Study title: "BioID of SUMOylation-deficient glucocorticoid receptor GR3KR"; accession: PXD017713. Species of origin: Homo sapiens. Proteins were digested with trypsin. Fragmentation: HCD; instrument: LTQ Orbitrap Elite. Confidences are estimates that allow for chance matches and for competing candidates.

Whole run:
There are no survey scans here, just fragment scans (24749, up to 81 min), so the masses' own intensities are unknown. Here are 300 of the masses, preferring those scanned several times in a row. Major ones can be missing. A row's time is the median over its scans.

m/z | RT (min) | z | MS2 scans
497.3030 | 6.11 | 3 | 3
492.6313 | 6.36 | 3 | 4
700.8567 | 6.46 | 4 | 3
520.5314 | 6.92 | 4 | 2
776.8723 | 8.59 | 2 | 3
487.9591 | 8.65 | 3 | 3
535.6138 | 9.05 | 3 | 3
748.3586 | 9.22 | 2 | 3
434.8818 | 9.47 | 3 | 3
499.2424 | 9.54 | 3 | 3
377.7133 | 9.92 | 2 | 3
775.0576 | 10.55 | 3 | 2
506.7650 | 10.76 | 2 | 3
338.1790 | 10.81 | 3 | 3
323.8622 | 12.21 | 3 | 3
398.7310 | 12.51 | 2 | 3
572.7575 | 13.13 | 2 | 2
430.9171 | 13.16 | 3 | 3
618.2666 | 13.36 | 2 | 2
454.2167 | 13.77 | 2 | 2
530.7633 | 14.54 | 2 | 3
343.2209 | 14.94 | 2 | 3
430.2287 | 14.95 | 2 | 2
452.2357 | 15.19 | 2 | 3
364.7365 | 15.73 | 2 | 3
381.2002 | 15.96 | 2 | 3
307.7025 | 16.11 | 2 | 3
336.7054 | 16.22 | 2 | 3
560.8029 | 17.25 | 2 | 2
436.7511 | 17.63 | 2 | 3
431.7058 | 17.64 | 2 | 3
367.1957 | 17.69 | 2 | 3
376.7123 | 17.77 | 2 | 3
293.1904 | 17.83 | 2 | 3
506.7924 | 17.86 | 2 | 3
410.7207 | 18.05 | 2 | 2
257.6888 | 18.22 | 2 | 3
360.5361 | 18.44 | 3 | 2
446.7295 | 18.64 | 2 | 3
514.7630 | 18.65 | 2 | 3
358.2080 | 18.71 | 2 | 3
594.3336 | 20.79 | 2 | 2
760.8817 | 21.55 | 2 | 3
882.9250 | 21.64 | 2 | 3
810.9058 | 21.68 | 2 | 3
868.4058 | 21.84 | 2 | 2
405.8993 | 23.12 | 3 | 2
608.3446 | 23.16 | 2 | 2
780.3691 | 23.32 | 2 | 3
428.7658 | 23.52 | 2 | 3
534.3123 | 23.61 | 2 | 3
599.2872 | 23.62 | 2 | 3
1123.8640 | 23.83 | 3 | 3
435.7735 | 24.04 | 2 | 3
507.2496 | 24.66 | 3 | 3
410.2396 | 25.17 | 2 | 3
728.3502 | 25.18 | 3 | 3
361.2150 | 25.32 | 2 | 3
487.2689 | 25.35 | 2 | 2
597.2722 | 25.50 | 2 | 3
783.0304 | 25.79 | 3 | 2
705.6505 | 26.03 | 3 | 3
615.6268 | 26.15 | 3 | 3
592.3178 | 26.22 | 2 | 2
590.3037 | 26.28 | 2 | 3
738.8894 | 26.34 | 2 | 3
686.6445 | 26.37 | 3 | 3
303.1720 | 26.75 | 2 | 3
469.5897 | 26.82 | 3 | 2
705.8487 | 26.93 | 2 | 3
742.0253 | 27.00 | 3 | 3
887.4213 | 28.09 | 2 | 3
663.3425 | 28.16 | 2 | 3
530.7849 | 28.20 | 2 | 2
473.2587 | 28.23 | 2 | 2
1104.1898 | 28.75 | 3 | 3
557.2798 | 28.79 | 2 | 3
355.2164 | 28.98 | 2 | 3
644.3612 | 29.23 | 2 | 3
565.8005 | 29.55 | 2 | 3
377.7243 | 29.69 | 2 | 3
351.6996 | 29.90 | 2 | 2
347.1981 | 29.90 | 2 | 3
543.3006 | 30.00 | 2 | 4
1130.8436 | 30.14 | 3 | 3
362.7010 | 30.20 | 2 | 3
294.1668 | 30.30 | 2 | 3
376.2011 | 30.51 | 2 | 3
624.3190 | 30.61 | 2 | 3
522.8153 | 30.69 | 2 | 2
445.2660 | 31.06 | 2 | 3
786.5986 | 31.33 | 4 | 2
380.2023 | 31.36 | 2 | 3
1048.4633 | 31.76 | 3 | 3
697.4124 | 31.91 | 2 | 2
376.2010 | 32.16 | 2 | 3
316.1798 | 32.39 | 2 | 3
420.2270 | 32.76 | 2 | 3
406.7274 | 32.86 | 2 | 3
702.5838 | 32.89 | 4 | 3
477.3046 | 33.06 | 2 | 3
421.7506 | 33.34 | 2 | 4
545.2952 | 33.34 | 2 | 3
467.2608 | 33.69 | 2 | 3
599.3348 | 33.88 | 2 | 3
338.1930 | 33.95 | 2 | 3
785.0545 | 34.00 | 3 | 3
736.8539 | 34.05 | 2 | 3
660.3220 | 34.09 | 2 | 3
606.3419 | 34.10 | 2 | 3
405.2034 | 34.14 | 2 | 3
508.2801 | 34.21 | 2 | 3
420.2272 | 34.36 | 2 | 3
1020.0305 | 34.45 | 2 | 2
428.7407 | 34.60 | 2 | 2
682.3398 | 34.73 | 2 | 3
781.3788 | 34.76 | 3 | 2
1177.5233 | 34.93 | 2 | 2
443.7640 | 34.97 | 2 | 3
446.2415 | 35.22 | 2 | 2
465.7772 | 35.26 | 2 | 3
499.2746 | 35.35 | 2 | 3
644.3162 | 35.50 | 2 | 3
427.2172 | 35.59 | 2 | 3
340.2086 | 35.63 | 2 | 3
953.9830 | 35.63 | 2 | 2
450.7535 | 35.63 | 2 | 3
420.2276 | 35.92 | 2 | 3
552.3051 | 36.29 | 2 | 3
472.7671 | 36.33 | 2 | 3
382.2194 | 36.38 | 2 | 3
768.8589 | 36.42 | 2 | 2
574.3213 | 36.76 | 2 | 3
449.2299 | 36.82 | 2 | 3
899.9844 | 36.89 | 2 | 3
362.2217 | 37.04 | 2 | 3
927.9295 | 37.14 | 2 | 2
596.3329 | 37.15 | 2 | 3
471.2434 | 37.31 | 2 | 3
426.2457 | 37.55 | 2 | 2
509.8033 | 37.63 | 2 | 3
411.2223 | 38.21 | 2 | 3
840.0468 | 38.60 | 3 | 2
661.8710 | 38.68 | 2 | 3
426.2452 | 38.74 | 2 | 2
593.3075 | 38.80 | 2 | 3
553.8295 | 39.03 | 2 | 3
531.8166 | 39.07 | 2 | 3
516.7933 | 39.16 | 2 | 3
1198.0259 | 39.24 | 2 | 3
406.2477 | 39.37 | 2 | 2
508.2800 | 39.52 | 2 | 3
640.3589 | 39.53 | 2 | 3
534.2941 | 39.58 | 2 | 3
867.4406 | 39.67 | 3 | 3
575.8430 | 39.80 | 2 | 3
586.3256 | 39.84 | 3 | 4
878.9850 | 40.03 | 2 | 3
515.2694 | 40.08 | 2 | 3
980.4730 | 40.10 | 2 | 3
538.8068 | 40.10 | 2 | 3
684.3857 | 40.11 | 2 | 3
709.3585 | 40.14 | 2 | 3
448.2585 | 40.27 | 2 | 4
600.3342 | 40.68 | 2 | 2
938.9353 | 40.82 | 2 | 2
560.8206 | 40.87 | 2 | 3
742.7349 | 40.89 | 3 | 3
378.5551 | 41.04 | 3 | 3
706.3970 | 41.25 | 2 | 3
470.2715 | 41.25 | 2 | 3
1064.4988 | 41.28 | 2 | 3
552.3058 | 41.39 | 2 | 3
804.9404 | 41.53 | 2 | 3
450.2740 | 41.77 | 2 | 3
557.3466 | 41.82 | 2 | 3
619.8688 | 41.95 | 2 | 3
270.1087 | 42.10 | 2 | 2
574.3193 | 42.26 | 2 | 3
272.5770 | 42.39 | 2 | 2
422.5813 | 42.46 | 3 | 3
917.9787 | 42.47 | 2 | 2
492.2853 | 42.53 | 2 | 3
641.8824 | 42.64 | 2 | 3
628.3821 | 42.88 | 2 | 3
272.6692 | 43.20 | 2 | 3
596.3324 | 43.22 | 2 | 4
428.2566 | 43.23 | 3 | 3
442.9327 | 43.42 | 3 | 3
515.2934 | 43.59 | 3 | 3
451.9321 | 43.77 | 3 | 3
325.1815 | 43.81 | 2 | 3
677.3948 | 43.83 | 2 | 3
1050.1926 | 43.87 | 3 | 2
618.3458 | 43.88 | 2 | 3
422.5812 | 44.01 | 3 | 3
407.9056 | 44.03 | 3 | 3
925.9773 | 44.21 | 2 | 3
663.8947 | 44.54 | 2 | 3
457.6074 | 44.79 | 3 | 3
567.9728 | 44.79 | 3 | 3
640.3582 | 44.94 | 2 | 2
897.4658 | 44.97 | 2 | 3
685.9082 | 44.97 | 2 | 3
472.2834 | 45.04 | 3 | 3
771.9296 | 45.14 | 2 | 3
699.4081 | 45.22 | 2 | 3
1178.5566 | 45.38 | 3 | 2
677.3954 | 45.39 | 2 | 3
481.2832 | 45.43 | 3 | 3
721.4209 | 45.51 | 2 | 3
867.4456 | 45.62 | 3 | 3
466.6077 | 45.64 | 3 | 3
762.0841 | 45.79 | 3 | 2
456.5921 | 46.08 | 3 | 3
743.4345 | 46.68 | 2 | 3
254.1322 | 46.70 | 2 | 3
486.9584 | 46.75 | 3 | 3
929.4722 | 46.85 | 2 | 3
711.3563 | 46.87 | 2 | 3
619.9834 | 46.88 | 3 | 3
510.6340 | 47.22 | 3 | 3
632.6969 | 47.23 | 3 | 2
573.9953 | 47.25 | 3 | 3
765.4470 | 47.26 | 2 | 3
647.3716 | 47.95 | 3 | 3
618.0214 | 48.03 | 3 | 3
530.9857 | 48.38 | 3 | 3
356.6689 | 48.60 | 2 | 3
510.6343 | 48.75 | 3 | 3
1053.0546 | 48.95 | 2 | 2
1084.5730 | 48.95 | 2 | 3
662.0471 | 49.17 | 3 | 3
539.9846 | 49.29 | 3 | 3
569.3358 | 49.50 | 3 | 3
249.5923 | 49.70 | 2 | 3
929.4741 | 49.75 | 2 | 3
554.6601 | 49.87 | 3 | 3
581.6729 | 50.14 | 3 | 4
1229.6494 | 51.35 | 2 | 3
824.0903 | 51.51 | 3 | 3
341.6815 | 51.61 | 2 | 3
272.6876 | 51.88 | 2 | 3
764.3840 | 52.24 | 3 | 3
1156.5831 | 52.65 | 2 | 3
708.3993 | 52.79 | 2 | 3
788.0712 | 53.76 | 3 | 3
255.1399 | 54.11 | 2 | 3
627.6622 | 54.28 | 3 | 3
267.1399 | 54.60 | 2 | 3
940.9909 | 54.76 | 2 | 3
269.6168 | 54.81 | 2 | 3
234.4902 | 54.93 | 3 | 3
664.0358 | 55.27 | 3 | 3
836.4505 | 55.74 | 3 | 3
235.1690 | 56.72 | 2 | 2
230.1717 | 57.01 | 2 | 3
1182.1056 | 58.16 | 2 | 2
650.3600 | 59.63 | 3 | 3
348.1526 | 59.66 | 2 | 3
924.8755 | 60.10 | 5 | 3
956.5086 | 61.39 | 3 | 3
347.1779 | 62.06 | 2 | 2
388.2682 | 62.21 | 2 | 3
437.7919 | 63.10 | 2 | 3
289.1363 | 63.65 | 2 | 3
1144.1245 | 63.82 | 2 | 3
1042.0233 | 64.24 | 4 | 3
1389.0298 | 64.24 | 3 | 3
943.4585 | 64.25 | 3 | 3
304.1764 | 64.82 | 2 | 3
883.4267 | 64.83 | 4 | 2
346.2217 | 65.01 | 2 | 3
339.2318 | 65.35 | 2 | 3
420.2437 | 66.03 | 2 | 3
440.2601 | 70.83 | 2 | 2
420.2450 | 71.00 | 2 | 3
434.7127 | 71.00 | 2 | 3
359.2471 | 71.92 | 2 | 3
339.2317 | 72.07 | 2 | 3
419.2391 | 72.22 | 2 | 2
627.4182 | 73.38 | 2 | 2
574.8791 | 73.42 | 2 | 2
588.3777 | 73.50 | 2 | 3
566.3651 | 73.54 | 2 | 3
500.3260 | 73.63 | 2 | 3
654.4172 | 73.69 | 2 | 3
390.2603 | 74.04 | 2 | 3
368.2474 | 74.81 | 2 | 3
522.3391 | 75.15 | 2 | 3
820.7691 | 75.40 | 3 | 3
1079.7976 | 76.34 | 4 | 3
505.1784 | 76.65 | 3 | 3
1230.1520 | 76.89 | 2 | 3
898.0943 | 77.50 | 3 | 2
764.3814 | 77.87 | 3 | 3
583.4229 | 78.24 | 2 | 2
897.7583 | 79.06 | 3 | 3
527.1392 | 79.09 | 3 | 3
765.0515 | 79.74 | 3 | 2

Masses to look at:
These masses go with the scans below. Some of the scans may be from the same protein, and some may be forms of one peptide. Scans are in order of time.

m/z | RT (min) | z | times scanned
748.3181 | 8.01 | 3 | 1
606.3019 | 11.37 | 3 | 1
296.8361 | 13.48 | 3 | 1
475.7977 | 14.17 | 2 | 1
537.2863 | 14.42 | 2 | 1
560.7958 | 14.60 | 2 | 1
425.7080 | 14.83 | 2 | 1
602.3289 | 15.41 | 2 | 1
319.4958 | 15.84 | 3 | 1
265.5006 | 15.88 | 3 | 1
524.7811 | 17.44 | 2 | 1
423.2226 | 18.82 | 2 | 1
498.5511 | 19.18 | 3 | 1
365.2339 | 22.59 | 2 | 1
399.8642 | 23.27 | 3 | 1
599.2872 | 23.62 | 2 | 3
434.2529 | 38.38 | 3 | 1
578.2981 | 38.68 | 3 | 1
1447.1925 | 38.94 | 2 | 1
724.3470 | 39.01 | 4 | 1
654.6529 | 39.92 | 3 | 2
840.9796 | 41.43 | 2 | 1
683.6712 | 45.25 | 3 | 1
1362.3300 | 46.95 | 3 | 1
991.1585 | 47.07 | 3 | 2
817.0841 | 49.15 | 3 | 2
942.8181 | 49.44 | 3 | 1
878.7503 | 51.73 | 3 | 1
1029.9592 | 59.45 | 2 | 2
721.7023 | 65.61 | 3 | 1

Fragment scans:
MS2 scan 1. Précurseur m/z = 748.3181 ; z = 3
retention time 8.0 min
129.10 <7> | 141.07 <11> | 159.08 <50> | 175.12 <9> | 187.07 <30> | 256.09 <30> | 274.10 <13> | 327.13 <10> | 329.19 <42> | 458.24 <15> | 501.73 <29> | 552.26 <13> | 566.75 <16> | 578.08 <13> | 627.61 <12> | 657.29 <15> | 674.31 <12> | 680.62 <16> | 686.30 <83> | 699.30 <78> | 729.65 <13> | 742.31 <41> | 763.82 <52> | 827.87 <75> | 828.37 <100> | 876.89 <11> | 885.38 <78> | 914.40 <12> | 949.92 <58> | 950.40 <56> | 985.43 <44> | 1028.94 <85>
Identified fragments:
| m/z | ion |
|---|---|
| 175.12 | y1 +R |
| 329.19 | y3 +GP |
| 458.24 | y4 +E |
| 674.31 | y6 +SE |
| 501.73 | y9^2 +GRD |
| 699.30 | y12^2 +HEE |
| 763.82 | y13^2 +E |
| 827.87 | y14^2 +K |
| 885.38 | y15^2 +D |
| 949.92 | y16^2 +E |
| 985.43 | y17^2 +A |
| 1028.94 | y18^2 +S |
| 686.30 | y18^3 |
| 187.07 | b2 +GE |
| 274.10 | b3 +S |
| 657.29 | y6-NH3 |
| 256.09 | b3-H2O |
| 327.13 | b4-H2O |
| 159.08 | a2 |
| 742.31 | precursor-H2O^3 |
| 828.37 | y14^2 iso1 |
Hits:
* GESAEDKEHEEGRDSEEGPR - 0.99
From: Hepatoma-derived growth factor-related protein 2 (HDGFL2, Q7Z4V5)

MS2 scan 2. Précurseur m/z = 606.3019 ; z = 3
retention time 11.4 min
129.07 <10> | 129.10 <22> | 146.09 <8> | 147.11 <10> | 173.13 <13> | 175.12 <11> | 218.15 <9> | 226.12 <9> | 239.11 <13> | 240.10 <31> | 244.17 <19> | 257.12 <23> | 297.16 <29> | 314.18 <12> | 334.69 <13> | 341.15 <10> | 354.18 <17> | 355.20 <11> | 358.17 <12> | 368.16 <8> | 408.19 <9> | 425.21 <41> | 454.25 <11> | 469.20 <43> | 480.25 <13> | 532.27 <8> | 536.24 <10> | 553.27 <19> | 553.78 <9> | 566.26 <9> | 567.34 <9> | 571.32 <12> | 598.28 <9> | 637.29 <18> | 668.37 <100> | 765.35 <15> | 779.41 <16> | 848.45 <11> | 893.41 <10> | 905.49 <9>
Identified fragments:
| m/z | ion |
|---|---|
| 147.11 | y1 +K |
| 244.17 | y2 +P |
| 571.32 | y5 +AQQ |
| 668.37 | y6 +P |
| 334.69 | y6^2 |
| 341.15 | b3 +DPQ |
| 469.20 | b4 +Q |
| 566.26 | b5 +P |
| 637.29 | b6 +A |
| 765.35 | b7 +Q |
| 893.41 | b8 +Q |
| 129.10 | y1-H2O |
| 355.20 | y3-NH3 |
| 779.41 | y7-NH3 |
| 226.12 | internal PQ |
| 257.12 | internal QQ |
| 297.16 | internal QPA |
| 354.18 | internal PQQ |
| 425.21 | internal QQPA |
| 553.27 | internal PAQQQ |
Hits:
* DPQQPAQQQQPAQQPK - 0.99
From: Cyclin-K (CCNK, O75909)

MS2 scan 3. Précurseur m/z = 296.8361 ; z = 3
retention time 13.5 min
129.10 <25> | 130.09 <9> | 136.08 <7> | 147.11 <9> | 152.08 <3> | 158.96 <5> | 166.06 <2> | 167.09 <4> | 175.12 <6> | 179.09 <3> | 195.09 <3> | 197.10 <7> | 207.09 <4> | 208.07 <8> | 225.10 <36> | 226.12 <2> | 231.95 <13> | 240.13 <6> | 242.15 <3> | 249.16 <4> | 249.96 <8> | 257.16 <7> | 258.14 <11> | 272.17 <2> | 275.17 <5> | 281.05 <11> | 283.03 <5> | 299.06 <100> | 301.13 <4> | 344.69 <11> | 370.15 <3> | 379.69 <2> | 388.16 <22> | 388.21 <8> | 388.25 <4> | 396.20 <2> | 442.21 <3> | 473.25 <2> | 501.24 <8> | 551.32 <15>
Identified fragments:
| m/z | ion |
|---|---|
| 147.11 | y1 +K |
| 275.17 | y2 +Q |
| 388.25 | y3 +L |
| 551.32 | y4 +Y |
| 344.69 | y5^2 +H |
| 388.21 | y6^2 +S |
| 501.24 | b4 |
| 129.10 | y1-H2O |
| 130.09 | y1-NH3 |
| 257.16 | y2-H2O |
| 258.14 | y2-NH3 |
| 379.69 | y6-NH3^2 |
| 473.25 | a4 |
| 370.15 | internal SHY-H2O |
| 388.16 | internal SHY |
| 136.08 | Imm-Y |
Hits:
* LSHYLQK - 0.99
From: CTP synthase 1 (CTPS1, P17812)

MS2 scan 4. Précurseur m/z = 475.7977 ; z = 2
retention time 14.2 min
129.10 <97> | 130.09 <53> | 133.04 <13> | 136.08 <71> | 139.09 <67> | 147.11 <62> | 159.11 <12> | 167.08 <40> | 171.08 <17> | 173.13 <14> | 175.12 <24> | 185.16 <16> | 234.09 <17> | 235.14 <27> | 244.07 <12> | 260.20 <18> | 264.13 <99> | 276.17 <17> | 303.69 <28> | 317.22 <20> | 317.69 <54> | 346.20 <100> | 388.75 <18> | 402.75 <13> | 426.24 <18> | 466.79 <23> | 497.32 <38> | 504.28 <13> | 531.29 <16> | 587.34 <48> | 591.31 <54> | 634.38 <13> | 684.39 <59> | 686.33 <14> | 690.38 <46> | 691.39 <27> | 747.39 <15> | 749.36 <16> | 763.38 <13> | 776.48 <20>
Identified fragments:
| m/z | ion |
|---|---|
| 147.11 | y1 +K |
| 260.20 | y2 +L |
| 317.22 | y3 +G |
| 497.32 | b5 |
| 634.38 | b6 +H |
| 317.69 | b6^2 |
| 691.39 | b7 +G |
| 346.20 | b7^2 |
| 402.75 | b8^2 +L |
| 129.10 | y1-H2O |
| 130.09 | y1-NH3 |
| 466.79 | precursor-H2O^2 |
Hits:
* RVALGHGLK - 0.90
From: FACT complex subunit SSRP1 (SSRP1, Q08945)

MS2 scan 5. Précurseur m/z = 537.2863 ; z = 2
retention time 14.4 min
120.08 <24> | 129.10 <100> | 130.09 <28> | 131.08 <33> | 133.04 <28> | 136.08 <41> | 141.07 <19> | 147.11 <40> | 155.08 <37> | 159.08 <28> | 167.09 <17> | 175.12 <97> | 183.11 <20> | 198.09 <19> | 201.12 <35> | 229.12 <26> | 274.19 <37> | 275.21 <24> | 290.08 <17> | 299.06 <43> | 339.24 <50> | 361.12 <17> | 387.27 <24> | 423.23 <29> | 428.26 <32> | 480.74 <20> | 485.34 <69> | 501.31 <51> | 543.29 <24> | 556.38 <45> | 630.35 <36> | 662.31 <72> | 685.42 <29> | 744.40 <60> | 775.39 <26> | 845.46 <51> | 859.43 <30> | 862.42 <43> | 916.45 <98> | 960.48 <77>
Identified fragments:
| m/z | ion |
|---|---|
| 147.11 | y1 +K |
| 275.21 | y2 +K |
| 485.34 | y4 +PL |
| 556.38 | y5 +A |
| 685.42 | y6 +E |
| 845.46 | y7 +C(cam) |
| 423.23 | y7^2 |
| 960.48 | y8 +D |
| 480.74 | y8^2 |
| 229.12 | b2 +ID |
| 129.10 | y1-H2O |
| 130.09 | y1-NH3 |
| 201.12 | a2 |
| 339.24 | internal PLK |
| 361.12 | internal C(cam)EA |
| 133.04 | Imm-C(cam) |
Hits:
* IDC(cam)EAPLKK - 0.99
From: Zinc finger protein neuro-d4 (DPF1, Q92782)
Likely co-fragmented peptide: GTGDNENLVR (2+, m/z 537.76): b2 159.08, y1 175.12, y2 274.19, y3 387.27, y4 501.31, y5 630.35, y6 744.40, y7 859.43, y8 916.45

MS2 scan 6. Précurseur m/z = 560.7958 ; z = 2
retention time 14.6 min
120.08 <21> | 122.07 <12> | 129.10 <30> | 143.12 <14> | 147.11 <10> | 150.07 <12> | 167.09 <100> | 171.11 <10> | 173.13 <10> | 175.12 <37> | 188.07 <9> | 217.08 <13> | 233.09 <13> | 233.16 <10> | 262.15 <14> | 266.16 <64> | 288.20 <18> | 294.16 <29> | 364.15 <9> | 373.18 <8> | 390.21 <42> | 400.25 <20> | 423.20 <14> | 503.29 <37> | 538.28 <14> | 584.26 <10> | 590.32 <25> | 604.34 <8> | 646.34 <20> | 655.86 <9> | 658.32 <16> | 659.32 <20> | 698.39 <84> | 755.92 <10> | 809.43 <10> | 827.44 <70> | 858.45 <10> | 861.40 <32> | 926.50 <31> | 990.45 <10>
Identified fragments:
| m/z | ion |
|---|---|
| 175.12 | y1 +R |
| 288.20 | y2 +I |
| 698.39 | y7 |
| 827.44 | y8 +E |
| 926.50 | y9 +V |
| 294.16 | b2 +H(cam)V |
| 423.20 | b3 +E |
| 809.43 | y8-H2O |
| 167.09 | a1 |
| 266.16 | a2 |
Hits:
* H(cam)VEPGNAAIR - 0.55
* (cam)-HVEPGNAAIR - 0.35
From: Hydroxyacylglutathione hydrolase, mitochondrial (HAGH, Q16775)

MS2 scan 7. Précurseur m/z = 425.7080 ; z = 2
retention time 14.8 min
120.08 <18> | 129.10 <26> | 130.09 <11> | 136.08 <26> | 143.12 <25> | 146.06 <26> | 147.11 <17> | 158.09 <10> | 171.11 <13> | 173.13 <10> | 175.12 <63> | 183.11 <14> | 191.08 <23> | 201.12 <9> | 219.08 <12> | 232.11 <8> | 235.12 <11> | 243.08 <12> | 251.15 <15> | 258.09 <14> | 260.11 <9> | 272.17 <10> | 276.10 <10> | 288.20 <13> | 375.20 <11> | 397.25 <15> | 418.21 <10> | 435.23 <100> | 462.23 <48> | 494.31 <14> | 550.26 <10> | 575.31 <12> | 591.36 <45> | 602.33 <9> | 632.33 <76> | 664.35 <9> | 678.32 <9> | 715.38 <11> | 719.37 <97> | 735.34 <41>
Identified fragments:
| m/z | ion |
|---|---|
| 175.12 | y1 +R |
| 375.20 | y3 +AE |
| 462.23 | y4 +S |
| 575.31 | y5 +L |
| 632.33 | y6 +G |
| 719.37 | y7 +S |
| 219.08 | b2 +MS |
| 276.10 | b3 +G |
| 158.09 | y1-NH3 |
| 258.09 | b3-H2O |
| 191.08 | a2 |
| 143.12 | internal GL-CO |
| 171.11 | internal GL |
| 173.13 | internal LS-CO |
| 183.11 | internal LS-H2O |
| 201.12 | internal LS |
Hits:
* MSGLSAER - 0.99
From: Genetic suppressor element 1 (GSE1, Q14687)

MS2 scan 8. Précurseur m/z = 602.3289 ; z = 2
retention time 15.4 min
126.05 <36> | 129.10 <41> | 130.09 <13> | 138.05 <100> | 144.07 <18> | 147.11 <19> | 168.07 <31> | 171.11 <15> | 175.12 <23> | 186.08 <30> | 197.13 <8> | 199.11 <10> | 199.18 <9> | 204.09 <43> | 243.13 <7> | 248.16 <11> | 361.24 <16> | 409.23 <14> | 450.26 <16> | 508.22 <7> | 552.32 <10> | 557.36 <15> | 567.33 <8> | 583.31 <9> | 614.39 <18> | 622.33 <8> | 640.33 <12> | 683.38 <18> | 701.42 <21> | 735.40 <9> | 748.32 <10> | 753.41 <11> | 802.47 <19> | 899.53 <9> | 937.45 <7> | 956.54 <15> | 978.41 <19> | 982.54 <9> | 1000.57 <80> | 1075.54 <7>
Identified fragments:
| m/z | ion |
|---|---|
| 147.11 | y1 +K |
| 248.16 | y2 +T |
| 361.24 | y3 +I |
| 557.36 | y5 +PV |
| 614.39 | y6 +G |
| 701.42 | y7 +S |
| 802.47 | y8 +T |
| 450.26 | y9^2 +P |
| 199.11 | b2 +TP |
| 640.33 | b7 |
| 753.41 | b8 +I |
| 129.10 | y1-H2O |
| 130.09 | y1-NH3 |
| 735.40 | b8-H2O |
| 171.11 | a2 |
| 138.05 | ox HexNAc fragment |
| 144.07 | ox HexNAc fragment |
| 168.07 | ox HexNAc-2H2O |
| 186.08 | ox HexNAc-H2O |
| 204.09 | ox HexNAc |
| 1000.57 | Y0 |
| 197.13 | internal PV |
Hits:
* TPTSGPVITK with O-linked sugar of composition HexNAc1 (+203.079 Da) (unlocalised) - 0.90
From: Protein lin-54 homolog (LIN54, Q6MZP7)

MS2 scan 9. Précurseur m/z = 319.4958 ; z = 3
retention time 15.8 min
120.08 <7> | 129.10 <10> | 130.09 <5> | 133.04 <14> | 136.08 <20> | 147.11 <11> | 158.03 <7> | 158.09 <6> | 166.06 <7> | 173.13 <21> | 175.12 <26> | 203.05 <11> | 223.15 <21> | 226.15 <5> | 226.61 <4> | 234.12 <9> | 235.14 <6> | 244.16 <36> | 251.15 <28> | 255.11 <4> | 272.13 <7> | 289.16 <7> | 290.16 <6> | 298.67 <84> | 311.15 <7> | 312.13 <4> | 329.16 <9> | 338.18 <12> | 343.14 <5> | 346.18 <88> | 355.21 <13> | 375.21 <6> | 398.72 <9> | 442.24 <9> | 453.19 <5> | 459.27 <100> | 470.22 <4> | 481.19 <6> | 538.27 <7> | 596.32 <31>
Identified fragments:
| m/z | ion |
|---|---|
| 175.12 | y1 +R |
| 459.27 | y4 +GQV |
| 312.13 | b3 +HSS |
| 158.09 | y1-NH3 |
| 442.24 | y4-NH3 |
Hits:
* HSSWGQVR - 0.90
From: Isoform 5 of Epithelial sodium channel subunit alpha (SCNN1A, P37088-5)

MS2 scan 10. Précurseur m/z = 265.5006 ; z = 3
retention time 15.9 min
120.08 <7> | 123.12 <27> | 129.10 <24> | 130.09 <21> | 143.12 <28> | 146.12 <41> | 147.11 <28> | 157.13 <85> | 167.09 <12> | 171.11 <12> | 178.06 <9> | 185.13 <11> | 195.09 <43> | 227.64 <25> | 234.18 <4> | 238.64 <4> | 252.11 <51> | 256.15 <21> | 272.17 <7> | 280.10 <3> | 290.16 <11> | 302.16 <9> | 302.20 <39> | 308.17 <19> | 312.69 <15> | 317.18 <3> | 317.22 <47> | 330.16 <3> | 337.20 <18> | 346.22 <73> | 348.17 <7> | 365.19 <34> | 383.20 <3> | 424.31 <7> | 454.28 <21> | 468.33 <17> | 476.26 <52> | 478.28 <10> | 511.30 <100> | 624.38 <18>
Against scan 4, the neutral mass is about 156.10 Da lighter. Shared peaks include that scan's y1 and y3. Shifted by that mass: that scan's b6 to 478.28 (b5 here).
Identified fragments:
| m/z | ion |
|---|---|
| 147.11 | y1 +K |
| 317.22 | y3 +GL |
| 454.28 | y4 +H |
| 227.64 | y4^2 |
| 511.30 | y5 +G |
| 256.15 | y5^2 |
| 624.38 | y6 +L |
| 312.69 | y6^2 |
| 171.11 | b2 +VA |
| 478.28 | b5 +LGH |
| 129.10 | y1-H2O |
| 130.09 | y1-NH3 |
| 143.12 | a2 |
| 252.11 | internal GHG |
| 308.17 | internal LGH |
| 365.19 | internal LGHG |
Hits:
* VALGHGLK - 0.99
From: FACT complex subunit SSRP1 (SSRP1, Q08945)

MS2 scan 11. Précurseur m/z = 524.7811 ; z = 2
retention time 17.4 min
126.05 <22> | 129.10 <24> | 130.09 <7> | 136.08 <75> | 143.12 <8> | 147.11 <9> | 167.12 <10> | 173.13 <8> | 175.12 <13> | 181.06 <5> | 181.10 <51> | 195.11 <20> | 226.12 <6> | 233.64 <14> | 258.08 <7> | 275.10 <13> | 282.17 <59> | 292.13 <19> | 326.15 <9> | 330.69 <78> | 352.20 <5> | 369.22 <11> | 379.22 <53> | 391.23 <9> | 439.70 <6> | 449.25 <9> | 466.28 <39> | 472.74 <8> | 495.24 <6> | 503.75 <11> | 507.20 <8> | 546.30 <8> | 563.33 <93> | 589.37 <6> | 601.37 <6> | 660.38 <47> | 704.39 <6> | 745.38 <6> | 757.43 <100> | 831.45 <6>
Identified fragments:
| m/z | ion |
|---|---|
| 175.12 | y1 +R |
| 369.22 | y3 +PP |
| 466.28 | y4 +P |
| 233.64 | y4^2 |
| 563.33 | y5 +P |
| 282.17 | y5^2 |
| 660.38 | y6 +P |
| 330.69 | y6^2 |
| 757.43 | y7 +P |
| 379.22 | y7^2 |
| 292.13 | b2 +YQ |
| 352.20 | y3-NH3 |
| 449.25 | y4-NH3 |
| 546.30 | y5-NH3 |
| 275.10 | b2-NH3 |
| 167.12 | internal PP-CO |
| 195.11 | internal PP |
| 226.12 | internal QP |
| 136.08 | Imm-Y |
Hits:
* YQPPPPPPR - 0.99
From: Genetic suppressor element 1 (GSE1, Q14687)

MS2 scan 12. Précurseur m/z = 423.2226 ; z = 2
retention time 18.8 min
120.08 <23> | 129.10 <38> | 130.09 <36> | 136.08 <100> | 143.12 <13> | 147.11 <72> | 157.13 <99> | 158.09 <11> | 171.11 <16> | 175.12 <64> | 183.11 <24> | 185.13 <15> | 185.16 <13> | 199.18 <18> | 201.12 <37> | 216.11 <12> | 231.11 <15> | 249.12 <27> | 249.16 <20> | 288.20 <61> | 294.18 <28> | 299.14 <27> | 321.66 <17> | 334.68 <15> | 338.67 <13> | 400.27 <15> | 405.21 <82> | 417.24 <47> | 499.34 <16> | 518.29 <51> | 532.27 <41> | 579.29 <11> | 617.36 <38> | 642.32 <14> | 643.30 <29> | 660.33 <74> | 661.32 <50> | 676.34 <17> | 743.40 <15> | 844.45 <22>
Identified fragments:
| m/z | ion |
|---|---|
| 175.12 | y1 +R |
| 417.24 | y3 +IE |
| 532.27 | y4 +D |
| 185.13 | b2 +AL |
| 158.09 | y1-NH3 |
| 643.30 | y5-H2O |
| 157.13 | a2 |
Hits:
* ALEDIER - 0.95
From: Mediator of RNA polymerase II transcription subunit 11 (MED11, Q9P086) (or a close relative)

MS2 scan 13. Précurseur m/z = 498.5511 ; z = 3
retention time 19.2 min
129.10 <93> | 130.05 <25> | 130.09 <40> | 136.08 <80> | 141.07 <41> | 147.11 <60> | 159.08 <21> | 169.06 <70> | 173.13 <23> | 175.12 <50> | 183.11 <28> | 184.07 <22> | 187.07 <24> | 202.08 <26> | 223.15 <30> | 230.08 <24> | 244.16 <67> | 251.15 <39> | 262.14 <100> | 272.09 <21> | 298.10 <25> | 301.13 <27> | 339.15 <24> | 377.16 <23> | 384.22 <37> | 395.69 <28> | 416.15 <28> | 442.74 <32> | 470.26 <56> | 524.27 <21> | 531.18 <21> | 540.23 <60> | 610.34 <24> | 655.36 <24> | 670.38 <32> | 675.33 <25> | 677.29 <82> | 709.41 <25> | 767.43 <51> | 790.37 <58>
Identified fragments:
| m/z | ion |
|---|---|
| 147.11 | y1 +K |
| 262.14 | y2 +D |
| 377.16 | y3 +D |
| 540.23 | y4 +Y |
| 677.29 | y5 +H |
| 339.15 | y5^2 |
| 790.37 | y6 +I |
| 395.69 | y6^2 |
| 187.07 | b2 +EG |
| 129.10 | y1-H2O |
| 130.09 | y1-NH3 |
| 169.06 | b2-H2O |
| 298.10 | b3-H2O |
| 159.08 | a2 |
| 223.15 | internal IH-CO |
| 251.15 | internal IH |
| 301.13 | internal HY |
| 416.15 | internal HYD |
| 531.18 | internal HYDD |
| 136.08 | Imm-Y |
Hits:
* EGEDSSVIHYDDK - 0.99
From: Chromodomain-helicase-DNA-binding protein 4 (CHD4, Q14839)

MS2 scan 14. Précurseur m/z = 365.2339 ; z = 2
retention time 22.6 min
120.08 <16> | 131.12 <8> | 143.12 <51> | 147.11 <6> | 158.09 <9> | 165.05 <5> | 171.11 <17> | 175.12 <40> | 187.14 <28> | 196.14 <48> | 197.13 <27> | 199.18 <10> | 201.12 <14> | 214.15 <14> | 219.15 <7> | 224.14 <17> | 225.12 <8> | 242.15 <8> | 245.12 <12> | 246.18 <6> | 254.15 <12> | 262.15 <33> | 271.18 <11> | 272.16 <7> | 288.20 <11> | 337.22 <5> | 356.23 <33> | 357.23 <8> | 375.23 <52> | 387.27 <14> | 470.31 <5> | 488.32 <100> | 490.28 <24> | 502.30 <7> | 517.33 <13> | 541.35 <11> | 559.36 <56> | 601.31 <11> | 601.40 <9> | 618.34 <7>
Identified fragments:
| m/z | ion |
|---|---|
| 175.12 | y1 +R |
| 288.20 | y2 +I |
| 387.27 | y3 +V |
| 488.32 | y4 +T |
| 559.36 | y5 +A |
| 171.11 | b2 +GL |
| 242.15 | b3 +A |
| 158.09 | y1-NH3 |
| 271.18 | y2-NH3 |
| 470.31 | y4-H2O |
| 541.35 | y5-H2O |
| 224.14 | b3-H2O |
| 143.12 | a2 |
| 214.15 | a3 |
| 356.23 | precursor-H2O^2 |
| 201.12 | internal TV |
| 254.15 | internal ATV-H2O |
| 272.16 | internal ATV |
Hits:
* GLATVIR - 0.85

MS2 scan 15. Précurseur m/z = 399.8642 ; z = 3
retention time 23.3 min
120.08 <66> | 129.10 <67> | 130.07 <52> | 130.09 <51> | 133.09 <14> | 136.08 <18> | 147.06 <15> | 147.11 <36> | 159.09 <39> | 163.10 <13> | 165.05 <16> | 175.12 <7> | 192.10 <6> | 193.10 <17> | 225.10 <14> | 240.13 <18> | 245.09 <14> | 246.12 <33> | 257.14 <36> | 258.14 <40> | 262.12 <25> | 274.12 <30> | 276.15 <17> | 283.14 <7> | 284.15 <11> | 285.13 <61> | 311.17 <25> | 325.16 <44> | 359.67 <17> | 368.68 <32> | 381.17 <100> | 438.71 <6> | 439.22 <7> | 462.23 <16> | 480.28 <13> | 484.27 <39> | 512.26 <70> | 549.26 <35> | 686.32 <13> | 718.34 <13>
Identified fragments:
| m/z | ion |
|---|---|
| 147.11 | y1 +K |
| 276.15 | y2 +E |
| 462.23 | y3 +W |
| 549.26 | y4 +S |
| 686.32 | y5 +H |
| 285.13 | b2 +HF |
| 512.26 | b4 +NI |
| 325.16 | b5^2 +H |
| 368.68 | b6^2 +S |
| 129.10 | y1-H2O |
| 130.09 | y1-NH3 |
| 258.14 | y2-H2O |
| 381.17 | b3-H2O |
| 718.34 | b6-H2O |
| 359.67 | b6-H2O^2 |
| 257.14 | a2 |
| 484.27 | a4 |
| 225.10 | internal HS |
| 246.12 | internal SW-CO |
| 262.12 | internal FN |
| 274.12 | internal SW |
| 120.08 | Imm-F |
| 159.09 | Imm-W |
Hits:
* HFNIHSWEK - 0.99
From: Transcriptional regulator Kaiso (ZBTB33, Q86T24)

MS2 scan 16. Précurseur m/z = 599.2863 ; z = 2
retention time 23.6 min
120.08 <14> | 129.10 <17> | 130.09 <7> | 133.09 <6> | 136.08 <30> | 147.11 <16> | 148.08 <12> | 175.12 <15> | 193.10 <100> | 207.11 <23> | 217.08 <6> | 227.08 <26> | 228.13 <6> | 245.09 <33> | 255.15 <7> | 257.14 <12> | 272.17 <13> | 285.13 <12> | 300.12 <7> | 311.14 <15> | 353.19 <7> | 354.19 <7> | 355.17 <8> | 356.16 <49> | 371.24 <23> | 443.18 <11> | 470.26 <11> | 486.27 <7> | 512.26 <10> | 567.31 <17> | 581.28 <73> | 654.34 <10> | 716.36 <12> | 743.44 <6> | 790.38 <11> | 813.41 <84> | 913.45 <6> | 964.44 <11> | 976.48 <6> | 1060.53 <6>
Same neutral mass as scan 15, at another charge and at about the same time. The peaks in common include that scan's b2, b4 and y1.
Identified fragments:
| m/z | ion |
|---|---|
| 147.11 | y1 +K |
| 913.45 | y7 |
| 1060.53 | y8 +F |
| 285.13 | b2 +HF |
| 512.26 | b4 +NI |
| 129.10 | y1-H2O |
| 130.09 | y1-NH3 |
| 257.14 | a2 |
| 120.08 | Imm-F |
Hits:
* HFNIHSWEK - 0.65
From: Transcriptional regulator Kaiso (ZBTB33, Q86T24), if the peptide is right

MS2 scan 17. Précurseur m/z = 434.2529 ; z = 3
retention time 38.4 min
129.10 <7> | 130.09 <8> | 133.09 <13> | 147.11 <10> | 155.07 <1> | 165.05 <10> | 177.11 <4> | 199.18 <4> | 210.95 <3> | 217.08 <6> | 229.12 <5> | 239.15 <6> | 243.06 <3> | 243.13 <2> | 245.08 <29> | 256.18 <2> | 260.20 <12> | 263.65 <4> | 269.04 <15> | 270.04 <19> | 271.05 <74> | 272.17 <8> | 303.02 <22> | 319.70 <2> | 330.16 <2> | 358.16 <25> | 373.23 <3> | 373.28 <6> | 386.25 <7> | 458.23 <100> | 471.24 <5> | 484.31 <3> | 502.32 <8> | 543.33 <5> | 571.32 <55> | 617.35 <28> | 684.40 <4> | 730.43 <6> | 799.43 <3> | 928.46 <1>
Identified fragments:
| m/z | ion |
|---|---|
| 147.11 | y1 +K |
| 260.20 | y2 +I |
| 373.28 | y3 +L |
| 502.32 | y4 +E |
| 617.35 | y5 +D |
| 730.43 | y6 +L |
| 256.18 | b2 +VR |
| 458.23 | b4 +SD |
| 571.32 | b5 +L |
| 684.40 | b6 +L |
| 799.43 | b7 +D |
| 129.10 | y1-H2O |
| 130.09 | y1-NH3 |
| 484.31 | y4-H2O |
| 239.15 | b2-NH3 |
| 543.33 | a5 |
| 217.08 | internal DE-CO |
| 229.12 | internal DL |
| 243.13 | internal EL |
| 245.08 | internal DE |
| 358.16 | internal LDE |
| 471.24 | internal LLDE |
Hits:
* VRSDLLDELIK - 0.99
From: Transcriptional regulator Kaiso (ZBTB33, Q86T24)

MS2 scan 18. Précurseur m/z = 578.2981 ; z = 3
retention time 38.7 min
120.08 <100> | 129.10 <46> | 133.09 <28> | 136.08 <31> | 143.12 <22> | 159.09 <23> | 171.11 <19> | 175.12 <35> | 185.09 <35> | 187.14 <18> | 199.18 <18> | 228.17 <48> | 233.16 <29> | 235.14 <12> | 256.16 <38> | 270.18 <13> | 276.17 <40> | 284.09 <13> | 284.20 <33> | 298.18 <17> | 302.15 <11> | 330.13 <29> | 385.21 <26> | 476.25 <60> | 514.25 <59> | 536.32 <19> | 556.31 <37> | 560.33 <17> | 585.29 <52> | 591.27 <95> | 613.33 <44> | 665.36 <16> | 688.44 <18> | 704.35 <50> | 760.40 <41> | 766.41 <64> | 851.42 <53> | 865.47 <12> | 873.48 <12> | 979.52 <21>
Identified fragments:
| m/z | ion |
|---|---|
| 175.12 | y1 +R |
| 536.32 | y4 +YVV |
| 665.36 | y5 +E |
| 766.41 | y6 +T |
| 865.47 | y7 +V |
| 979.52 | y8 +N |
| 185.09 | b2 +(ac)-AA |
| 298.18 | b3 +L |
| 270.18 | a3 |
| 136.08 | Imm-Y |
Hits:
* (ac)-AALGPSSQNVTEYVVR - 0.99
From: General transcription factor IIF subunit 1 (GTF2F1, P35269)

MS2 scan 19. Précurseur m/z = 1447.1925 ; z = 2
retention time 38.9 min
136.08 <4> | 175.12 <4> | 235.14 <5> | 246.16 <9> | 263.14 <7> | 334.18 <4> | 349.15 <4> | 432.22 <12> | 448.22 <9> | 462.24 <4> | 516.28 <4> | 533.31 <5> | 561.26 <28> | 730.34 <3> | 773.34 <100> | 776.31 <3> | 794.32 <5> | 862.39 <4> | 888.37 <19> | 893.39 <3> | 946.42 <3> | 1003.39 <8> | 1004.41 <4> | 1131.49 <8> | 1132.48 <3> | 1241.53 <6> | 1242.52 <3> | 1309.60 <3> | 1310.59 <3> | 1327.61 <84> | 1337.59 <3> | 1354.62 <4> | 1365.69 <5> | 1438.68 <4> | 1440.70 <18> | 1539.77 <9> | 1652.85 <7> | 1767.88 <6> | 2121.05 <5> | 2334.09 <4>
Identified fragments:
| m/z | ion |
|---|---|
| 175.12 | y1 +R |
| 246.16 | y2 +A |
| 432.22 | y4 +GE |
| 561.26 | y5 +E |
| 773.34 | y7 +PD |
| 888.37 | y8 +D |
| 1003.39 | y9 +D |
| 1131.49 | y10 +K |
| 1327.61 | y12 +PV |
| 1440.70 | y13 +I |
| 1539.77 | y14 +V |
| 1652.85 | y15 +I |
| 1767.88 | y16 +D |
| 263.14 | b2 +VY |
| 334.18 | b3 +A |
| 448.22 | b4 +N |
| 862.39 | b8 |
| 1241.53 | b11 +TYD |
| 1354.62 | b12 +I |
| 2121.05 | b19 |
| 1309.60 | y12-H2O |
| 1310.59 | y12-NH3 |
| 730.34 | b7-NH3 |
| 946.42 | b9-NH3 |
| 1337.59 | b12-NH3 |
| 235.14 | a2 |
| 1438.68 | precursor-NH3^2 |
| 349.15 | internal YAN |
| 462.24 | internal YANI |
| 136.08 | Imm-Y |
Hits:
* VYANIGEDTYDIVIPVKDDPDEGEAR - 0.99
From: Transcriptional regulator Kaiso (ZBTB33, Q86T24)

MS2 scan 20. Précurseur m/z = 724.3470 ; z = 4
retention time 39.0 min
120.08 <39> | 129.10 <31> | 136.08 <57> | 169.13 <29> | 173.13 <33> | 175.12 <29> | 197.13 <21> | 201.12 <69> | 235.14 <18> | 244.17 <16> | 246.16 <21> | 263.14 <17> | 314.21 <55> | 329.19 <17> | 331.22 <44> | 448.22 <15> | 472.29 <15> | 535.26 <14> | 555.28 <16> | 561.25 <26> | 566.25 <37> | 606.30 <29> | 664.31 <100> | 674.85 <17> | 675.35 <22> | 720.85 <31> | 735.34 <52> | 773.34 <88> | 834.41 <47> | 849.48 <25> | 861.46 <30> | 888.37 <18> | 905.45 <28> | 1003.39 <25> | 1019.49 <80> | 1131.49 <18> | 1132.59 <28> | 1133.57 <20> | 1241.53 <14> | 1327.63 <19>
Identified fragments:
| m/z | ion |
|---|---|
| 175.12 | y1 +R |
| 246.16 | y2 +A |
| 773.34 | y7 |
| 888.37 | y8 +D |
| 1003.39 | y9 +D |
| 1131.49 | y10 +K |
| 566.25 | y10^2 |
| 664.31 | y12^2 +PV |
| 720.85 | y13^2 +I |
| 263.14 | b2 +VY |
| 448.22 | b4 +AN |
| 1241.53 | b11 |
| 235.14 | a2 |
| 169.13 | internal PV-CO |
| 197.13 | internal PV |
| 555.28 | internal PVKDD |
| 136.08 | Imm-Y |
Hits:
* VYANIGEDTYDIVIPVKDDPDEGEAR via the M+1 peak - 0.90
From: Transcriptional regulator Kaiso (ZBTB33, Q86T24)

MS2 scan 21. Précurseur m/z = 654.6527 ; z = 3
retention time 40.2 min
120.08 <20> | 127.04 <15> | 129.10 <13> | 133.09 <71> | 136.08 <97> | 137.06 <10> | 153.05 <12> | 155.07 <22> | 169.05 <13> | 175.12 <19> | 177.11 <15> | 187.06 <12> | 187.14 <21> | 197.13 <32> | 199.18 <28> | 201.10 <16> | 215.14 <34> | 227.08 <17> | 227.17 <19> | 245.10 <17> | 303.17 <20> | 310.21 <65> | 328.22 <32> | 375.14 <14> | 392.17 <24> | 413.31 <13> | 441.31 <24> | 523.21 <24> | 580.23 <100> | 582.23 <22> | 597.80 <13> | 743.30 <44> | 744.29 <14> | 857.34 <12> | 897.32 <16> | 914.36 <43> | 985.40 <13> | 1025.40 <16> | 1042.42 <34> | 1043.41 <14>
Identified fragments: none made
Hits: not identified

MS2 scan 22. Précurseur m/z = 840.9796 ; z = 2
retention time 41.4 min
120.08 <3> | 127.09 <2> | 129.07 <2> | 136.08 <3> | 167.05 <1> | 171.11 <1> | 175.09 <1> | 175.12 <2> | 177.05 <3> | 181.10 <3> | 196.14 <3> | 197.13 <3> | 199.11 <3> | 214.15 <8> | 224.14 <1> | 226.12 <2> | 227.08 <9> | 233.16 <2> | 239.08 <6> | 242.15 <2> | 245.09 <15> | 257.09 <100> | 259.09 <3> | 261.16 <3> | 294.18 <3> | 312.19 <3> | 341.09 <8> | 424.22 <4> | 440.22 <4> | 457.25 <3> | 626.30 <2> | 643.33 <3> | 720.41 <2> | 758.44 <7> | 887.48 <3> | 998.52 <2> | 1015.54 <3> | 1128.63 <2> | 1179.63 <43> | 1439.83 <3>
Identified fragments:
| m/z | ion |
|---|---|
| 758.44 | y7 |
| 887.48 | y8 +E |
| 1015.54 | y9 +Q |
| 1128.63 | y10 +L |
| 1439.83 | y13 +PTL |
| 720.41 | y13^2 |
| 242.15 | b2 +QI |
| 998.52 | y9-NH3 |
| 224.14 | b2-H2O |
| 214.15 | a2 |
Hits:
* QIPTLLQEPLSNSLK - 0.90
From: Transcriptional regulator Kaiso (ZBTB33, Q86T24)

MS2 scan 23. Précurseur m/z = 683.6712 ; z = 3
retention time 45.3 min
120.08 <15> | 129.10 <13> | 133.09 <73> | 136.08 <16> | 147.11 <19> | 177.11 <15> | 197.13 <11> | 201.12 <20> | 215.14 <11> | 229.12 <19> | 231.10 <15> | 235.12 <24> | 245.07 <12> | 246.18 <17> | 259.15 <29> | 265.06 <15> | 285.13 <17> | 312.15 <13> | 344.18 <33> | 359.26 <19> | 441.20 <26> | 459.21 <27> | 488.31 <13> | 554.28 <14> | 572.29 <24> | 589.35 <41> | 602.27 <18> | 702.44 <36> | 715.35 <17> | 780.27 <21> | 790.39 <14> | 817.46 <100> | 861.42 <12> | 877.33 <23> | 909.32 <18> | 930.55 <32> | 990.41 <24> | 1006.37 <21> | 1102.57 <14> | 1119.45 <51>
Identified fragments:
| m/z | ion |
|---|---|
| 147.11 | y1 +K |
| 246.18 | y2 +V |
| 359.26 | y3 +L |
| 488.31 | y4 +E |
| 589.35 | y5 +T |
| 702.44 | y6 +L |
| 817.46 | y7 +D |
| 930.55 | y8 +I |
| 715.35 | b6 |
| 990.41 | b8 +C(cam)D |
| 1119.45 | b9 +E |
| 129.10 | y1-H2O |
| 197.13 | internal LT-H2O |
| 201.12 | internal ID-CO |
| 215.14 | internal LT |
| 229.12 | internal ID |
| 231.10 | internal TE |
| 235.12 | internal PH |
| 245.07 | internal DE |
| 285.13 | internal HF |
| 344.18 | internal LTE |
| 459.21 | internal DLTE |
| 602.27 | internal PHFGY |
| 120.08 | Imm-F |
| 136.08 | Imm-Y |
Hits:
* IPHFGYC(cam)DEIDLTELVK - 0.99
From: Lipoamide acyltransferase component of branched-chain alpha-keto acid dehydrogenase complex, mitochondrial (DBT, P11182)

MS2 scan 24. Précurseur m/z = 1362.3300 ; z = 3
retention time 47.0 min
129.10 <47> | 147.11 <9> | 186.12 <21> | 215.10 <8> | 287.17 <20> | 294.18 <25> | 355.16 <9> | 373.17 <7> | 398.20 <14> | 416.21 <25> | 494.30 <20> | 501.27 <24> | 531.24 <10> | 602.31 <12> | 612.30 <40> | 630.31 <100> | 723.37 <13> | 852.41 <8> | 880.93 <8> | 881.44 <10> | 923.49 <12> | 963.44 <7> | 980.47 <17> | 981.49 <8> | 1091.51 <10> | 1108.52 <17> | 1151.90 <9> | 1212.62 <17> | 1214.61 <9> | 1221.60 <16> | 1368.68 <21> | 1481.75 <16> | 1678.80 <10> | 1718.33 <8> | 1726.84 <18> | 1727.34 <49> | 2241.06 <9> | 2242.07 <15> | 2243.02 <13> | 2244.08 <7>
Identified fragments:
| m/z | ion |
|---|---|
| 147.11 | y1 +K |
| 294.18 | y2 +F |
| 494.30 | y4 +SI |
| 723.37 | y6 +ND |
| 852.41 | y7 +E |
| 980.47 | y8 +Q |
| 1108.52 | y9 +Q |
| 1221.60 | y10 +I |
| 1368.68 | y11 +F |
| 1481.75 | y12 +I |
| 2241.06 | y18 |
| 1726.84 | y30^2 |
| 215.10 | b2 +VD |
| 373.17 | b4 +TG |
| 501.27 | b5 +K |
| 630.31 | b6 +E |
| 923.49 | b9 +PPV |
| 129.10 | y1-H2O |
| 963.44 | y8-NH3 |
| 1091.51 | y9-NH3 |
| 1718.33 | y30-NH3^2 |
| 355.16 | b4-H2O |
| 612.30 | b6-H2O |
| 602.31 | a6 |
| 186.12 | internal GK |
| 287.17 | internal TGK |
| 416.21 | internal TGKE |
| 1727.34 | y30^2 iso1 |
| 2242.07 | y18 iso1 |
Hits:
* VDTGKEPPVGTTTSTQNKPMTWEDIFIQQENDSIFK via the M+3 peak - 0.55
* VDTGKEPPVGTTTSTQN(deam)KPMTWEDIFIQQENDSIFK via the M+2 peak - 0.25
* VDTGKEPPVGTTTSTQ(deam)NKPMTWEDIFIQQENDSIFK via the M+2 peak - 0.05
From: Transcriptional regulator Kaiso (ZBTB33, Q86T24)

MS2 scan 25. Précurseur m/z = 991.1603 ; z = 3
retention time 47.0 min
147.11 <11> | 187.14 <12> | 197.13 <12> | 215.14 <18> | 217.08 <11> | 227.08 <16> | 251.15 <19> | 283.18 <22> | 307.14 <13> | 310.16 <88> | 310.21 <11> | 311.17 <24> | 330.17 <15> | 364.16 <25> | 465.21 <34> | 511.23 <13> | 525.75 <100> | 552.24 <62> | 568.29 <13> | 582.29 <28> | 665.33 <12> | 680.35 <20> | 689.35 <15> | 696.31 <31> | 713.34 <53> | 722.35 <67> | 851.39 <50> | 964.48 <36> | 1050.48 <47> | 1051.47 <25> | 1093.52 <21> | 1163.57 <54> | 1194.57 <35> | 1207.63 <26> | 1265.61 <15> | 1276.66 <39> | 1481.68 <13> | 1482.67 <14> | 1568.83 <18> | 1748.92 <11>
Identified fragments:
| m/z | ion |
|---|---|
| 147.11 | y1 +K |
| 307.14 | y2 +C(cam) |
| 364.16 | y3 +G |
| 465.21 | y4 +T |
| 552.24 | y5 +S |
| 665.33 | y6 +L |
| 722.35 | y7 +G |
| 851.39 | y8 +E |
| 964.48 | y9 +I |
| 1093.52 | y10 +E |
| 1194.57 | y11 +T |
| 1265.61 | y12 +A |
| 1481.68 | y14 +DT |
| 251.15 | b2 +HL |
| 511.23 | b4 +ME |
| 696.31 | b6 +GQ |
| 1050.48 | b7 +K(bio) |
| 525.75 | b7^2 |
| 1163.57 | b8 +I |
| 582.29 | b8^2 |
| 1276.66 | b9 +I |
| 689.35 | b10^2 +T |
| 680.35 | b10-H2O^2 |
| 187.14 | internal IT-CO |
| 197.13 | internal IT-H2O |
| 215.14 | internal IT |
| 217.08 | internal DT |
| 330.17 | internal TLD |
| 1482.67 | y14 iso1 |
Hits:
* HLMEGQK(bio)IITLDTATEIEGLSTGC(cam)K - 0.90
From: Transcriptional regulator Kaiso (ZBTB33, Q86T24)

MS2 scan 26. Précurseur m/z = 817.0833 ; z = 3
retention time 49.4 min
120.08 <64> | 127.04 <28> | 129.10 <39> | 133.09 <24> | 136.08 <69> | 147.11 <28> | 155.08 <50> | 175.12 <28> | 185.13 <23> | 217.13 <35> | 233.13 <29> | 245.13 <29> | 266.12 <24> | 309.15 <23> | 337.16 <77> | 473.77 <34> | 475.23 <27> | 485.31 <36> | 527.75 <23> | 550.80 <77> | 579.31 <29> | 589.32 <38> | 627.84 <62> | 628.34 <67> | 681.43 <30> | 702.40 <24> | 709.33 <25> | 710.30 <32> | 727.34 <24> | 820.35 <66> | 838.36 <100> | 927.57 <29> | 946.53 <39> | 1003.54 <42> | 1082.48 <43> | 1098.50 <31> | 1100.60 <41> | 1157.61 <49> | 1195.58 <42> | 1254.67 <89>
Identified fragments:
| m/z | ion |
|---|---|
| 147.11 | y1 +K |
| 589.32 | y5 |
| 702.40 | y6 +L |
| 946.53 | y8 +PF |
| 473.77 | y8^2 |
| 1003.54 | y9 +G |
| 1100.60 | y10 +P |
| 550.80 | y10^2 |
| 1157.61 | y11 +G |
| 579.31 | y11^2 |
| 1254.67 | y12 +P |
| 627.84 | y12^2 |
| 710.30 | b7 |
| 838.36 | b8 +Q |
| 1082.48 | b10 +PF |
| 1195.58 | b11 +L |
| 129.10 | y1-H2O |
| 820.35 | b8-H2O |
| 155.08 | internal PG |
| 185.13 | internal LA |
| 217.13 | internal PF-CO |
| 245.13 | internal PF |
| 266.12 | internal HQ |
| 309.15 | internal PGPG |
| 120.08 | Imm-F |
| 628.34 | y12^2 iso1 |
Hits:
* EGGSLEHQPFLPGPGPFLAELEK - 0.99
From: Genetic suppressor element 1 (GSE1, Q14687)

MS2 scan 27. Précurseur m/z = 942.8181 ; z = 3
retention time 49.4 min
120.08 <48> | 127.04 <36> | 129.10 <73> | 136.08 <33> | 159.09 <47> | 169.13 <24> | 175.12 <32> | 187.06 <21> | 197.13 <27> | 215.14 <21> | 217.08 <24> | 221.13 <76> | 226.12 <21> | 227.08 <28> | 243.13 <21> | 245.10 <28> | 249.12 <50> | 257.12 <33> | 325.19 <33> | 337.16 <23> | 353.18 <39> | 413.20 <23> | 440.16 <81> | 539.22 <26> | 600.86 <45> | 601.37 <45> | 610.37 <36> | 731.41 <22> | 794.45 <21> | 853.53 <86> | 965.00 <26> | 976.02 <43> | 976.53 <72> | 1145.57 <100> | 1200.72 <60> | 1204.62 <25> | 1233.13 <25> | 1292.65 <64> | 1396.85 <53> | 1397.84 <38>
Identified fragments:
| m/z | ion |
|---|---|
| 976.02 | y17^2 |
| 249.12 | b2 +TF |
| 129.10 | y1-H2O |
| 221.13 | a2 |
| 120.08 | Imm-F |
| 136.08 | Imm-Y |
| 976.53 | y17^2 iso1 |
Hits:
* TFIGPGGNMPGYLRPETAQGIFLNFK via the M+1 peak - 0.45
* TFIGPGGN(deam)MPGYLRPETAQGIFLNFK - 0.05
From: Glycine--tRNA ligase (GARS1, P41250), if the peptide is right

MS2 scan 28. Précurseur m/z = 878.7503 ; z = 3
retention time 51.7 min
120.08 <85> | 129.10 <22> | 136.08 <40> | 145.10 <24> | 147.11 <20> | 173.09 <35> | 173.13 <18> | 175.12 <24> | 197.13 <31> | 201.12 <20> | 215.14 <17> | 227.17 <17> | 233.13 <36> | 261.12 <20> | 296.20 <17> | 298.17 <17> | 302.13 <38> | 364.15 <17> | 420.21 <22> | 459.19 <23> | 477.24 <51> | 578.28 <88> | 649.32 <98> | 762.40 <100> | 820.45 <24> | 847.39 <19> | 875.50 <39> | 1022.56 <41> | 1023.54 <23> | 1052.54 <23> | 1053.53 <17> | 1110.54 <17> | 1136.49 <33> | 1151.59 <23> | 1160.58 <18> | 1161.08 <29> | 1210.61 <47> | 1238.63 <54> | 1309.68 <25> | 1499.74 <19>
Identified fragments:
| m/z | ion |
|---|---|
| 147.11 | y1 +K |
| 420.21 | y4 +SAD |
| 477.24 | y5 +G |
| 578.28 | y6 +T |
| 649.32 | y7 +A |
| 762.40 | y8 +L |
| 875.50 | y9 +I |
| 1022.56 | y10 +F |
| 1151.59 | y11 +E |
| 1238.63 | y12 +S |
| 173.09 | b2 +TA |
| 302.13 | b3 +E |
| 1136.49 | b10 |
| 129.10 | y1-H2O |
| 145.10 | a2 |
| 173.13 | internal LS-CO |
| 201.12 | internal LS |
| 227.17 | internal IL |
| 233.13 | internal PY-CO |
| 261.12 | internal PY |
| 364.15 | internal SEF |
| 120.08 | Imm-F |
| 136.08 | Imm-Y |
Hits:
* TAEVNC(cam)LSFNPYSEFILATGSADK - 0.99
From: Histone-binding protein RBBP7 (RBBP7, Q16576) (or a close relative)

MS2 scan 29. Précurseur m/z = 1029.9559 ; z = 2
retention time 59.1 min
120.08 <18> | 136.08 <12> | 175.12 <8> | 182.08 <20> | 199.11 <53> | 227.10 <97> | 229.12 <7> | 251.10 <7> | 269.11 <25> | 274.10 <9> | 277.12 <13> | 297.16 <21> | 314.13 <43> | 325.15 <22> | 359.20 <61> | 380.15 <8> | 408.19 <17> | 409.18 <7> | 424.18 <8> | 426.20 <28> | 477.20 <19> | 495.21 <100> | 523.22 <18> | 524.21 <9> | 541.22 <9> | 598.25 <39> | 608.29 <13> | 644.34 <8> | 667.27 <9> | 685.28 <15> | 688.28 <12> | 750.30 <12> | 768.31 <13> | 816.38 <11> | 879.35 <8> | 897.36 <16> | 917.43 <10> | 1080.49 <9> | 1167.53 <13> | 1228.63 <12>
Identified fragments:
| m/z | ion |
|---|---|
| 182.08 | y1 +Y |
| 269.11 | y2 +S |
| 495.21 | y4 +PE |
| 608.29 | y5 +I |
| 325.15 | b3 +(pyro)-QNV |
| 426.20 | b4 +T |
| 541.22 | b5 +D |
| 598.25 | b6 +G |
| 685.28 | b7 +S |
| 251.10 | y2-H2O |
| 380.15 | y3-H2O |
| 477.20 | y4-H2O |
| 408.19 | b4-H2O |
| 523.22 | b5-H2O |
| 667.27 | b7-H2O |
| 768.31 | b8-H2O |
| 897.36 | b9-H2O |
| 297.16 | a3 |
| 199.11 | internal PE-CO |
| 227.10 | internal PE |
| 274.10 | internal TDG |
| 277.12 | internal EF |
| 314.13 | internal PES |
| 424.18 | internal FEF |
| 120.08 | Imm-F |
| 136.08 | Imm-Y |
Hits:
* (pyro)-QNVTDGSTEFEFIIPESY - 0.90
From: Transcriptional regulator Kaiso (ZBTB33, Q86T24)

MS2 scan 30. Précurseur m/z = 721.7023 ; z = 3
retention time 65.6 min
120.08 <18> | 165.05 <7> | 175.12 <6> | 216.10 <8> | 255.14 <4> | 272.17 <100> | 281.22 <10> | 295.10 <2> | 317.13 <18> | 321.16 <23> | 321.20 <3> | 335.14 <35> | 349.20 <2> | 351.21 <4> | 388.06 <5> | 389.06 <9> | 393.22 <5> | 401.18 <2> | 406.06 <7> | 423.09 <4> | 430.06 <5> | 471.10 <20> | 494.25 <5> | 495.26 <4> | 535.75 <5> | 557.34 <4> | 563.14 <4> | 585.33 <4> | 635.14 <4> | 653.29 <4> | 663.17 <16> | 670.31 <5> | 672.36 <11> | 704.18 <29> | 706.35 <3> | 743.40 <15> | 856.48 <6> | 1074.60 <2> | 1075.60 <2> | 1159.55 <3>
Identified fragments: none made
Hits: not identified

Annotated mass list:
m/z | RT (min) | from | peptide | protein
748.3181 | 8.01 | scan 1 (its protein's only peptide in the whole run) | GESAEDKEHEEGRDSEEGPR | HDGFL2 (rests on one peptide)
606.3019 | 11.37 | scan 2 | DPQQPAQQQQPAQQPK | CCNK
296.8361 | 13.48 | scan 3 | LSHYLQK | CTPS1
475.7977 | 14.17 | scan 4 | RVALGHGLK | SSRP1
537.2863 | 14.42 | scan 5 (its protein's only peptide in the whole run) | IDC(cam)EAPLKK | DPF1 (rests on one peptide)
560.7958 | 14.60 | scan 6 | H(cam)VEPGNAAIR (site uncertain) | HAGH
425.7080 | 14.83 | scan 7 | MSGLSAER | GSE1
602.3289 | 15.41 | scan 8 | TPTSGPVITK, carrying O-linked sugar of composition HexNAc1 (+203.079 Da) at an undetermined site | LIN54
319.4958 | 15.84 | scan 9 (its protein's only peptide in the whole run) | HSSWGQVR | SCNN1A (rests on one peptide)
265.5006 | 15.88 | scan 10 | VALGHGLK | SSRP1
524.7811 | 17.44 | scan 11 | YQPPPPPPR | GSE1
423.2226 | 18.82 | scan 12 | ALEDIER | MED11 (or a close relative)
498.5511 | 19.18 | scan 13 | EGEDSSVIHYDDK | CHD4
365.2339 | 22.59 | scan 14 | GLATVIR | -
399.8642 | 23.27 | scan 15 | HFNIHSWEK | ZBTB33
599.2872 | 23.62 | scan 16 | HFNIHSWEK (uncertain) | ZBTB33, if the peptide is right
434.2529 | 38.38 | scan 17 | VRSDLLDELIK | ZBTB33
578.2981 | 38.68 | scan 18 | (ac)-AALGPSSQNVTEYVVR | GTF2F1
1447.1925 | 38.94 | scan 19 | VYANIGEDTYDIVIPVKDDPDEGEAR | ZBTB33
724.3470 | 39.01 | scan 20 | VYANIGEDTYDIVIPVKDDPDEGEAR via the M+1 peak | ZBTB33
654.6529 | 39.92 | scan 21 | unknown | -
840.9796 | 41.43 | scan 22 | QIPTLLQEPLSNSLK | ZBTB33
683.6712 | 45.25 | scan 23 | IPHFGYC(cam)DEIDLTELVK | DBT
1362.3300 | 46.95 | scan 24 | VDTGKEPPVGTTTSTQNKPMTWEDIFIQQENDSIFK via the M+3 peak (uncertain) | ZBTB33
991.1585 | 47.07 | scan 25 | HLMEGQK(bio)IITLDTATEIEGLSTGC(cam)K | ZBTB33
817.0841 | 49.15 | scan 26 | EGGSLEHQPFLPGPGPFLAELEK | GSE1
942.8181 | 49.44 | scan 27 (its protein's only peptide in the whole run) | TFIGPGGNMPGYLRPETAQGIFLNFK via the M+1 peak (only a guess) | GARS1, if the peptide is right (rests on one peptide)
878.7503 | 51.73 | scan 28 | TAEVNC(cam)LSFNPYSEFILATGSADK | RBBP7 (or a close relative)
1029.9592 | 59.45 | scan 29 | (pyro)-QNVTDGSTEFEFIIPESY | ZBTB33
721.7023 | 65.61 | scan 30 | unknown | -

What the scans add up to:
- Scans 4 and 10: 2 peptides of FACT complex subunit SSRP1 (SSRP1, Q08945). These scans cover residues 55-63 of its 709 residues.
- Scans 7, 11 and 26: 3 peptides of Genetic suppressor element 1 (GSE1, Q14687). These scans cover residues 323-330 and 649-680 of its 1217 residues.
- Scans 15, 17, 19, 20, 22, 24, 25 and 29: 7 peptides of Transcriptional regulator Kaiso (ZBTB33, Q86T24). These scans cover residues 93-103, 376-390, 408-458, 512-520 and 619-672 of its 672 residues. Scan 16 may belong here too.